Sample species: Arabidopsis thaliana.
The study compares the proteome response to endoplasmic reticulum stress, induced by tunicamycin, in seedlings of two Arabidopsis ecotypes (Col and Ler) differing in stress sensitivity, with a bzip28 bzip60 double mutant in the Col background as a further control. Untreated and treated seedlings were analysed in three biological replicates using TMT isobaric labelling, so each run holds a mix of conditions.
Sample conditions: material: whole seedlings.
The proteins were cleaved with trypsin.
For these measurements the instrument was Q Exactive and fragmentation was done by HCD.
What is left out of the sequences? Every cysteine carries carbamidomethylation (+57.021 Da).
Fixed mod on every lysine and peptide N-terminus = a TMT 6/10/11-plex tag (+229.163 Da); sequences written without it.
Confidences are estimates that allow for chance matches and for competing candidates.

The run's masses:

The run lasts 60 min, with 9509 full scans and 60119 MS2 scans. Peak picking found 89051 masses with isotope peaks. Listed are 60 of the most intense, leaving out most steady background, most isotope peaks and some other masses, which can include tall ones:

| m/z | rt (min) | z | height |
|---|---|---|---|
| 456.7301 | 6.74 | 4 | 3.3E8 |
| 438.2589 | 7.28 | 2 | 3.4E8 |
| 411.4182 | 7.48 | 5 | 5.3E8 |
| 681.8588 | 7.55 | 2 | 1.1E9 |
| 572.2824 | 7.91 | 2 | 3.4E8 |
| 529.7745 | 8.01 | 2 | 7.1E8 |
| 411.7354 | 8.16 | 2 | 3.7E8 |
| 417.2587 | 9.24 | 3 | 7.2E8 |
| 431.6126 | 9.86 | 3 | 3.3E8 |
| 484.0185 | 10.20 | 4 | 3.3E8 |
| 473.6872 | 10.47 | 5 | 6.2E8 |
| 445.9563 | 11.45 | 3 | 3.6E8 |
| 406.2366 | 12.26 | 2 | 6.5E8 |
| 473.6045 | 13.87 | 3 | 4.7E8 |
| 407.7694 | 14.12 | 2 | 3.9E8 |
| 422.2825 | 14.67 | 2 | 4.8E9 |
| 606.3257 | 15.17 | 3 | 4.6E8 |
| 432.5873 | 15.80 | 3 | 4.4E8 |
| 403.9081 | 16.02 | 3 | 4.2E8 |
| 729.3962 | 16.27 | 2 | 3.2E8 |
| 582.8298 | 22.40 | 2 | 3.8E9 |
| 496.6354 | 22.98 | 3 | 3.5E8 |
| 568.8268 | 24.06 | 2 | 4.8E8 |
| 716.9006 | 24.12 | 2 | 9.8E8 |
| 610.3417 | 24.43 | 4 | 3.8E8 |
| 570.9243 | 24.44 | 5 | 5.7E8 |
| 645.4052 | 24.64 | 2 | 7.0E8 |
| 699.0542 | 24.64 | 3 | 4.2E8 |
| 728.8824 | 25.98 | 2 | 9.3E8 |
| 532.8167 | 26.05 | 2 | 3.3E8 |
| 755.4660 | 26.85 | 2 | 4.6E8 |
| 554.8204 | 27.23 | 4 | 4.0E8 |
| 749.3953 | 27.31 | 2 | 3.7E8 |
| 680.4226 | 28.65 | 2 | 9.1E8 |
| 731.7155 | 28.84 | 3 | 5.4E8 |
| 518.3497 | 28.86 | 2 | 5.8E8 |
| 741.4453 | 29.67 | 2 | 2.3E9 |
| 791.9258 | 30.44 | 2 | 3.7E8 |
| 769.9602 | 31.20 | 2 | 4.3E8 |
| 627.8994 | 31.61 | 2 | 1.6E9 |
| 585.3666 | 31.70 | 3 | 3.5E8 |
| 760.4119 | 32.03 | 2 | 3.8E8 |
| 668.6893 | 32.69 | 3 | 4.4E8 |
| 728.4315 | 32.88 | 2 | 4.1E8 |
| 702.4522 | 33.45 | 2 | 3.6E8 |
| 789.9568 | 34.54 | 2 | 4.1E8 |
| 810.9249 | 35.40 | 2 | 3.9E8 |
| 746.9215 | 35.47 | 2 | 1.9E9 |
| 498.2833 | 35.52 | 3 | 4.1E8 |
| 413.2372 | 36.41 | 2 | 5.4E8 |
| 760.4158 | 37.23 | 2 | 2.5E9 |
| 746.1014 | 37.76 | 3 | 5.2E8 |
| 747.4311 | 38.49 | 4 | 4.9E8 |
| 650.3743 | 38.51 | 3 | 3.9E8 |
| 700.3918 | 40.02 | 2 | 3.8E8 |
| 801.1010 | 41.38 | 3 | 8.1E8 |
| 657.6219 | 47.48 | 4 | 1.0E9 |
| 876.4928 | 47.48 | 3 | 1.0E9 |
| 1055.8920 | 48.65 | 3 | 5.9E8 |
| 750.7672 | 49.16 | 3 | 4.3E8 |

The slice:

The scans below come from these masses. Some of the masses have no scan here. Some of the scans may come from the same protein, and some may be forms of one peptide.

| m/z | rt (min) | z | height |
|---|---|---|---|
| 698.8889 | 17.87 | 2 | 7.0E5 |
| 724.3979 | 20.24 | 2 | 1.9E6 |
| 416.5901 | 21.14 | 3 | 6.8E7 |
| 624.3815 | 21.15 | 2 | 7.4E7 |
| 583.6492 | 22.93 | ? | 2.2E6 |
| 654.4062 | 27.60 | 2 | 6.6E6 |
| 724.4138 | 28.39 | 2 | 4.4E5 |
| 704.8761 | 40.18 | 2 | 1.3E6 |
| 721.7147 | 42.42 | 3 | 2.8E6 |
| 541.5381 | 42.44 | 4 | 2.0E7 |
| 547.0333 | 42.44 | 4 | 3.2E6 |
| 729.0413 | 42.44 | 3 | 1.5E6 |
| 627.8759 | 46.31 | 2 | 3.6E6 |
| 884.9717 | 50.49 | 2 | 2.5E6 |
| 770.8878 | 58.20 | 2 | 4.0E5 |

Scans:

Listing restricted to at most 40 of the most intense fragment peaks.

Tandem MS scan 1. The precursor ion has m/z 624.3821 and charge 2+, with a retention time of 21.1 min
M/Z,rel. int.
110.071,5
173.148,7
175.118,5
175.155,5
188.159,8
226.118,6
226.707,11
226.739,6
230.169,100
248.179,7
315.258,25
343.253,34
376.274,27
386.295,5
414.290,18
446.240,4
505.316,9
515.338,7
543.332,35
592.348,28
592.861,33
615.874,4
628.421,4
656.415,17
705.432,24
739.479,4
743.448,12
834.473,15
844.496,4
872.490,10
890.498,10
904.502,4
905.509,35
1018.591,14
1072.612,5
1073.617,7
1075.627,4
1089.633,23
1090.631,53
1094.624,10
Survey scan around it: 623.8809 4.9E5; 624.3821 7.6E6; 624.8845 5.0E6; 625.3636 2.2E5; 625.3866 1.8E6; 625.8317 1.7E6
Matches:
* LAELSEK: 99%
From: Phosphoglycerate kinase 1, chloroplastic (PGK1, Q9LD57)
Fragment matches: 376.274 is y1, 505.316 is y2, 592.348 is y3, 705.432 is y4, 834.473 is y5, 905.509 is y6, 343.253 is b1, 414.290 is b2, 543.332 is b3, 656.415 is b4, 743.448 is b5, 872.490 is b6, 315.258 is a1, 386.295 is a2, 515.338 is a3, 628.421 is a4, 844.496 is a6, 615.874 is prec-NH3++, 230.169 is intact tag

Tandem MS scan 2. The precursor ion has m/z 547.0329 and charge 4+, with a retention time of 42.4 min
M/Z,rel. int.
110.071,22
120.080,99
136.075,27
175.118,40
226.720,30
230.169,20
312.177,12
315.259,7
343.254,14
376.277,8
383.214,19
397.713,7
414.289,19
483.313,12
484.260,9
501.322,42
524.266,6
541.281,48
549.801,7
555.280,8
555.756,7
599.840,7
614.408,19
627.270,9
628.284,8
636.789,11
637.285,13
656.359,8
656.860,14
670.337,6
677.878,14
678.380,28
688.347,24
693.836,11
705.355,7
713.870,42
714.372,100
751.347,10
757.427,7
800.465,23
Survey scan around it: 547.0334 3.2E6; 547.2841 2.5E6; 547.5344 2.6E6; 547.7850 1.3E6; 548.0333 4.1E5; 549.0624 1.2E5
Matches:
* LASLADLYVNDAFGTAHR plus a sodium ion in place of a proton (+21.982 Da), site not determined: 90%
From: Phosphoglycerate kinase 1, chloroplastic (PGK1, Q9LD57) (or a close relative)
Fragment matches: 175.118 is y1, 312.177 is y2, 383.214 is y3, 484.260 is y4, 541.281 is y5, 688.347 is y6, 636.789 is y11++, 343.254 is b1, 414.289 is b2, 501.322 is b3, 614.408 is b4, 800.465 is b6, 670.337 is y6-H2O, 483.313 is b3-H2O, 315.259 is a1, 110.071 is imm H, 120.080 is imm F, 136.075 is imm Y, 230.169 is intact tag, 637.285 is y11++ M+1

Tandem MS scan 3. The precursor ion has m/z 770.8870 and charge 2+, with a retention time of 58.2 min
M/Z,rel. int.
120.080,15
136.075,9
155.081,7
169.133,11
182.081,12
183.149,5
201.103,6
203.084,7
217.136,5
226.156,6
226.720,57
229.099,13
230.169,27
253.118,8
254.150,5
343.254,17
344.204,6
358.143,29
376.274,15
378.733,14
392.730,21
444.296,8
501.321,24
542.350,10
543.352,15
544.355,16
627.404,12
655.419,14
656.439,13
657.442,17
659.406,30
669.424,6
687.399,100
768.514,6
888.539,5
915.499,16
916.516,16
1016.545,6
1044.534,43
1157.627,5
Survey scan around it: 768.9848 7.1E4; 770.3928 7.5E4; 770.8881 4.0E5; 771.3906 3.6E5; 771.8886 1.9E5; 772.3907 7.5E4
Matches:
* ITGWPMELMAY: 99%
From: hypothetical protein (At3g07670, A0A384KCR9)
Fragment matches: 182.081 is y1, 253.118 is y2, 343.254 is b1, 444.296 is b2, 501.321 is b3, 687.399 is b4, 915.499 is b6, 1044.534 is b7, 1157.627 is b8, 659.406 is a4, 1016.545 is a7, 358.143 is internal-PME, 136.075 is imm Y, 230.169 is intact tag, 916.516 is b6 M+1

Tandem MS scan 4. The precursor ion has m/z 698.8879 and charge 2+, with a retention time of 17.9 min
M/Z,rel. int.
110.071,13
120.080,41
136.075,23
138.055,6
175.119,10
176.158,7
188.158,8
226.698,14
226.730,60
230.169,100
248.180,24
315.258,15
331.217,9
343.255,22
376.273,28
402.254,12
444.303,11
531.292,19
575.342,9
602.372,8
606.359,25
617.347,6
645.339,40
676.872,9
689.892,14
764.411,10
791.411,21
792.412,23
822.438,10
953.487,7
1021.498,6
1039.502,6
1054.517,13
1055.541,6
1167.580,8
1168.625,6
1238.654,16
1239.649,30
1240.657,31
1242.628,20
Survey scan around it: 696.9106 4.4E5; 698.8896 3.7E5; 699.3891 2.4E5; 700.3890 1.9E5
Matches:
* LTMTDTEK: 99%
From: hypothetical protein (AT9943_LOCUS8482, A0A7G2EDQ6)
Fragment matches: 376.273 is y1, 606.359 is y3, 822.438 is y5, 953.487 is y6, 1054.517 is y7, 343.255 is b1, 444.303 is b2, 575.342 is b3, 791.411 is b5, 1021.498 is b7, 315.258 is a1, 689.892 is prec-H2O++, 230.169 is intact tag

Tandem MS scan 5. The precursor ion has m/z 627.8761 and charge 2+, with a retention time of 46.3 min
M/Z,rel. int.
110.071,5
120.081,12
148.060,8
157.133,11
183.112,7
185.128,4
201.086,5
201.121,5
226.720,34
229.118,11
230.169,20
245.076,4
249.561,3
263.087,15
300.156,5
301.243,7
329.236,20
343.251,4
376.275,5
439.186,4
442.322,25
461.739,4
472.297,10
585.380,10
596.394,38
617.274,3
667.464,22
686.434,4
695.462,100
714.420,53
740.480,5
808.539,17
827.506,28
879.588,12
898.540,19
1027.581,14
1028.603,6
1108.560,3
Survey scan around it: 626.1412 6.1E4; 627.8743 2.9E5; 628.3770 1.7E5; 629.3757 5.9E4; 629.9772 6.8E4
Matches:
* VLPGVIALDE: 99%
From: Phosphoglycerate kinase 1, chloroplastic (PGK1, Q9LD57)
Fragment matches: 148.060 is y1, 263.087 is y2, 329.236 is b1, 442.322 is b2, 596.394 is b4, 695.462 is b5, 808.539 is b6, 879.588 is b7, 245.076 is y2-H2O, 301.243 is a1, 667.464 is a5, 157.133 is internal-IA-CO, 185.128 is internal-IA, 201.121 is internal-LD-CO, 229.118 is internal-LD, 300.156 is internal-ALD, 230.169 is intact tag

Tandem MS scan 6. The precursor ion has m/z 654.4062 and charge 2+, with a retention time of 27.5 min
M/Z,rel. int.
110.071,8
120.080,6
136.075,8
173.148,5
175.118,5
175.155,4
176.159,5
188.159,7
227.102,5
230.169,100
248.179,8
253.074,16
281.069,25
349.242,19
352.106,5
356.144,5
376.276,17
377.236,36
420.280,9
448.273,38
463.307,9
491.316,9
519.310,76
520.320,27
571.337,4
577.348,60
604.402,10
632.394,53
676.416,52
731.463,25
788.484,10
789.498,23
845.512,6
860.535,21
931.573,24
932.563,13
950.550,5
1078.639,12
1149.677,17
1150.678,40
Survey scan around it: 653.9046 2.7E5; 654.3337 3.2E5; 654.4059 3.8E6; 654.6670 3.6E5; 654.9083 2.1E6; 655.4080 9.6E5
Matches:
* FAAIVGGSK: 99%
From: Phosphoglycerate kinase 1, chloroplastic (PGK1, Q9LD57) (or a close relative)
Fragment matches: 376.276 is y1, 463.307 is y2, 577.348 is y4, 676.416 is y5, 789.498 is y6, 860.535 is y7, 931.573 is y8, 377.236 is b1, 448.273 is b2, 519.310 is b3, 632.394 is b4, 731.463 is b5, 788.484 is b6, 845.512 is b7, 349.242 is a1, 420.280 is a2, 491.316 is a3, 604.402 is a4, 120.080 is imm F, 230.169 is intact tag, 520.320 is b3 M+1, 932.563 is y8 M+1

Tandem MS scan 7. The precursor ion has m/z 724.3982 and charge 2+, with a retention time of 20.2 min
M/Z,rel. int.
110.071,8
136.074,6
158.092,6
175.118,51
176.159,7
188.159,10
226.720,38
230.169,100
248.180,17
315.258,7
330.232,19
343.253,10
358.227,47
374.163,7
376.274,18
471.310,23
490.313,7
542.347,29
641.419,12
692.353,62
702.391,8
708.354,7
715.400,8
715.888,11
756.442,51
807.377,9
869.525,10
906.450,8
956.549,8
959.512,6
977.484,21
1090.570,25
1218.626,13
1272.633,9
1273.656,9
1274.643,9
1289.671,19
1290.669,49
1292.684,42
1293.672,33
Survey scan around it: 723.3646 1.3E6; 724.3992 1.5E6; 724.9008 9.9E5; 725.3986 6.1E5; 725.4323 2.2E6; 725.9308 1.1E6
Matches:
* QLAVDLSTSER: 99%
From: hypothetical protein (At3g07670, A0A384KCR9)
Fragment matches: 175.118 is y1, 692.353 is y6, 807.377 is y7, 906.450 is y8, 977.484 is y9, 1090.570 is y10, 358.227 is b1, 471.310 is b2, 542.347 is b3, 641.419 is b4, 756.442 is b5, 869.525 is b6, 956.549 is b7, 158.092 is y1-NH3, 374.163 is y3-NH3, 330.232 is a1, 715.888 is prec-NH3++, 230.169 is intact tag

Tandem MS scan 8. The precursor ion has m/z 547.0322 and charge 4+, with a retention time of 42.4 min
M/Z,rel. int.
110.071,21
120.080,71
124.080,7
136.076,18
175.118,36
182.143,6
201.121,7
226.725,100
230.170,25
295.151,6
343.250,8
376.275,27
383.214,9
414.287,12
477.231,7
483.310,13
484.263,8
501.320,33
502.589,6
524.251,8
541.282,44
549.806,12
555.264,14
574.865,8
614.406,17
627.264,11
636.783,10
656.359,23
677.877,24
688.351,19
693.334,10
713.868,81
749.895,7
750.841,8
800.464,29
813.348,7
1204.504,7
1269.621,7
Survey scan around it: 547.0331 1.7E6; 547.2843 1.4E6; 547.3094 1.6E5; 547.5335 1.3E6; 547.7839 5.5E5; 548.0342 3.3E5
The same precursor as scan 2 and at about the same time. Recurring here: that scan's b4, b6, y1, y3, y4, y5, y6 and y11++.
Matches:
* LASLADLYVNDAFGTAHR + a sodium ion in place of a proton (+21.982 Da) (site open): 90%
From: Phosphoglycerate kinase 1, chloroplastic (PGK1, Q9LD57) (or a close relative)
Fragment matches: 175.118 is y1, 383.214 is y3, 484.263 is y4, 541.282 is y5, 688.351 is y6, 555.264 is y10++, 636.783 is y11++, 693.334 is y12++, 750.841 is y13++, 343.250 is b1, 414.287 is b2, 501.320 is b3, 614.406 is b4, 800.464 is b6, 295.151 is y2-NH3, 524.251 is y5-NH3, 483.310 is b3-H2O, 201.121 is internal-SL, 110.071 is imm H, 120.080 is imm F, 136.076 is imm Y, 230.170 is intact tag

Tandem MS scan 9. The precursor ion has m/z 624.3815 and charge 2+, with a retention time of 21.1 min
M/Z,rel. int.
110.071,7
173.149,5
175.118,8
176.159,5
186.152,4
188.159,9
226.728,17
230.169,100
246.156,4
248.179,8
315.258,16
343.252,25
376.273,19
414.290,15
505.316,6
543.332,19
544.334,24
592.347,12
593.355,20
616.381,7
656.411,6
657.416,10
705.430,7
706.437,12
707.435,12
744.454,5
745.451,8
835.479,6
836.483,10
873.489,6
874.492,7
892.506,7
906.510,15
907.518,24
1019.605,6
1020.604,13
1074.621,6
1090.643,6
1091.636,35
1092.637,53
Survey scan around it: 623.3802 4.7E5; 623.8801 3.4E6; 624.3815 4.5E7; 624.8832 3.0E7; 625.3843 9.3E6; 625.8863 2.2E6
Same precursor as scan 1 and at about the same time. Recurring here: scan 1's b1, b2, b3, b4, y1, y2, y3 and y4.
Matches:
* LAELSEK: 99%
From: Phosphoglycerate kinase 1, chloroplastic (PGK1, Q9LD57)
Fragment matches: 376.273 is y1, 505.316 is y2, 592.347 is y3, 705.430 is y4, 343.252 is b1, 414.290 is b2, 543.332 is b3, 656.411 is b4, 315.258 is a1, 230.169 is intact tag

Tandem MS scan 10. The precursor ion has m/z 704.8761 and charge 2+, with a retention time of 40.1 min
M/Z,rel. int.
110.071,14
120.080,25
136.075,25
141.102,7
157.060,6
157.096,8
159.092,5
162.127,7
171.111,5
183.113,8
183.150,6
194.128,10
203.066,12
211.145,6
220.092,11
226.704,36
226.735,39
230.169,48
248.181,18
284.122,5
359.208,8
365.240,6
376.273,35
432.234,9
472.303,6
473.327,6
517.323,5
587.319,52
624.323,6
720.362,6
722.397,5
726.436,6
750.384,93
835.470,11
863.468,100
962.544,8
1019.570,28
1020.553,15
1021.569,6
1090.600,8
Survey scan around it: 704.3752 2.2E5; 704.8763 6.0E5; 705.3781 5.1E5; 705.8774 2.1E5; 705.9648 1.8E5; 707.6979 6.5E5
Matches:
* ELDYLVGAVSN: 99%
From: Phosphoglycerate kinase 1, chloroplastic (PGK1, Q9LD57) (or a close relative)
Fragment matches: 220.092 is y2, 359.208 is b1, 472.303 is b2, 587.319 is b3, 750.384 is b4, 863.468 is b5, 962.544 is b6, 1019.570 is b7, 1090.600 is b8, 203.066 is y2-NH3, 722.397 is a4, 835.470 is a5, 157.096 is internal-VG, 171.111 is internal-AV, 136.075 is imm Y, 230.169 is intact tag

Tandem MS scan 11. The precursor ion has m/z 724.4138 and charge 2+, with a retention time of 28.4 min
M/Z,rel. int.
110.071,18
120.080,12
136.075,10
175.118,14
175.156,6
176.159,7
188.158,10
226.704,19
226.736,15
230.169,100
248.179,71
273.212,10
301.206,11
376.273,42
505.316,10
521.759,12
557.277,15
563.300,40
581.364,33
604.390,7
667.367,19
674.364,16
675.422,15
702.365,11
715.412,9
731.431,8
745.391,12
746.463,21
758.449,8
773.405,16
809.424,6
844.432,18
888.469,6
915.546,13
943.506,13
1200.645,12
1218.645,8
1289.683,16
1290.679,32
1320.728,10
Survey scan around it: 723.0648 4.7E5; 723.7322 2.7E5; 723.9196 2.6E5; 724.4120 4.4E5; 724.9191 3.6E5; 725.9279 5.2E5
Matches:
* GGGDSVAAVEK: 90%
From: Phosphoglycerate kinase 1, chloroplastic (PGK1, Q9LD57) (or a close relative)
Fragment matches: 376.273 is y1, 505.316 is y2, 604.390 is y3, 675.422 is y4, 746.463 is y5, 702.365 is b6, 773.405 is b7, 844.432 is b8, 943.506 is b9, 915.546 is y7-NH3, 674.364 is a6, 715.412 is prec-H2O++, 230.169 is intact tag

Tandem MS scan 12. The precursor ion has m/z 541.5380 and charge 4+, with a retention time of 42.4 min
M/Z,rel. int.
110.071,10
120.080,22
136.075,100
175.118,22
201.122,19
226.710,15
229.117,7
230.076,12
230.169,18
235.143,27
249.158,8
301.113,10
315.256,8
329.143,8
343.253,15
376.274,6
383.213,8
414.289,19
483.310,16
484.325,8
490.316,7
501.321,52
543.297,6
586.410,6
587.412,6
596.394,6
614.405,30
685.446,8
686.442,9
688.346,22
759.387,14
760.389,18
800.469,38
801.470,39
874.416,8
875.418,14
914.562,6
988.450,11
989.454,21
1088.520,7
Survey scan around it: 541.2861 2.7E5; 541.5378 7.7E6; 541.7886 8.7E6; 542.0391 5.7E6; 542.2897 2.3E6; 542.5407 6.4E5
Relative to scan 8, the neutral mass is about 21.98 Da lighter. Recurring here: that scan's b1, b2, b3, b4, b6, y1, y3 and y6.
Matches:
* LASLADLYVNDAFGTAHR: 99%
From: Phosphoglycerate kinase 1, chloroplastic (PGK1, Q9LD57) (or a close relative)
Fragment matches: 175.118 is y1, 383.213 is y3, 688.346 is y6, 759.387 is y7, 874.416 is y8, 988.450 is y9, 875.418 is y16++, 343.253 is b1, 414.289 is b2, 501.321 is b3, 614.405 is b4, 685.446 is b5, 800.469 is b6, 483.310 is b3-H2O, 596.394 is b4-H2O, 315.256 is a1, 586.410 is a4, 201.122 is internal-SL, 229.117 is internal-DL, 230.076 is internal-ND, 301.113 is internal-NDA, 329.143 is internal-VND, 110.071 is imm H, 120.080 is imm F, 136.075 is imm Y, 230.169 is intact tag, 801.470 is b6 M+1

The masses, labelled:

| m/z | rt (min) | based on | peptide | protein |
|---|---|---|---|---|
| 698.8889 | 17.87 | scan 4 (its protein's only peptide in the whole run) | LTMTDTEK | hypothetical protein (A0A7G2EDQ6) (rests on one peptide) |
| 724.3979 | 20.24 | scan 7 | QLAVDLSTSER | hypothetical protein (A0A384KCR9) |
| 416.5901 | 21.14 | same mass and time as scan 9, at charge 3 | LAELSEK | PGK1 |
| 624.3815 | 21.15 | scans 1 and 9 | LAELSEK | PGK1 |
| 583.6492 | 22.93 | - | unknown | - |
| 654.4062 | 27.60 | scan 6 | FAAIVGGSK | PGK1 (or a close relative) |
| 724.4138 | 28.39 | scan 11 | GGGDSVAAVEK | PGK1 (or a close relative) |
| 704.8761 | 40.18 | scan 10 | ELDYLVGAVSN | PGK1 (or a close relative) |
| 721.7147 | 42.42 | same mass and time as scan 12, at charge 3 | LASLADLYVNDAFGTAHR | PGK1 (or a close relative) |
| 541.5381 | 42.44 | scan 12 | LASLADLYVNDAFGTAHR | PGK1 (or a close relative) |
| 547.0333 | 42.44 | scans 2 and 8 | LASLADLYVNDAFGTAHR, carrying a sodium ion in place of a proton (+21.982 Da) at an undetermined site | PGK1 (or a close relative) |
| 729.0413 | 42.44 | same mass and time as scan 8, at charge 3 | LASLADLYVNDAFGTAHR + a sodium ion in place of a proton (+21.982 Da) (site open) | PGK1 (or a close relative) |
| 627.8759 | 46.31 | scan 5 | VLPGVIALDE | PGK1 |
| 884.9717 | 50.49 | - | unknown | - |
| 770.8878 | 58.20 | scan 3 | ITGWPMELMAY | hypothetical protein (A0A384KCR9) |

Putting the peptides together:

- Scans 1, 2, 5, 6, 8, 9, 10, 11 and 12: 6 peptides of Phosphoglycerate kinase 1, chloroplastic (PGK1, Q9LD57). These scans cover residues 213-230, 254-264, 269-277, 418-424, 431-441 and 466-475 of its 481 residues. 4 of the peptides could also come from a close relative.
- Scans 3 and 7: 2 peptides of hypothetical protein (At3g07670, A0A384KCR9). These scans cover residues 365-375 and 458-468 of its 504 residues.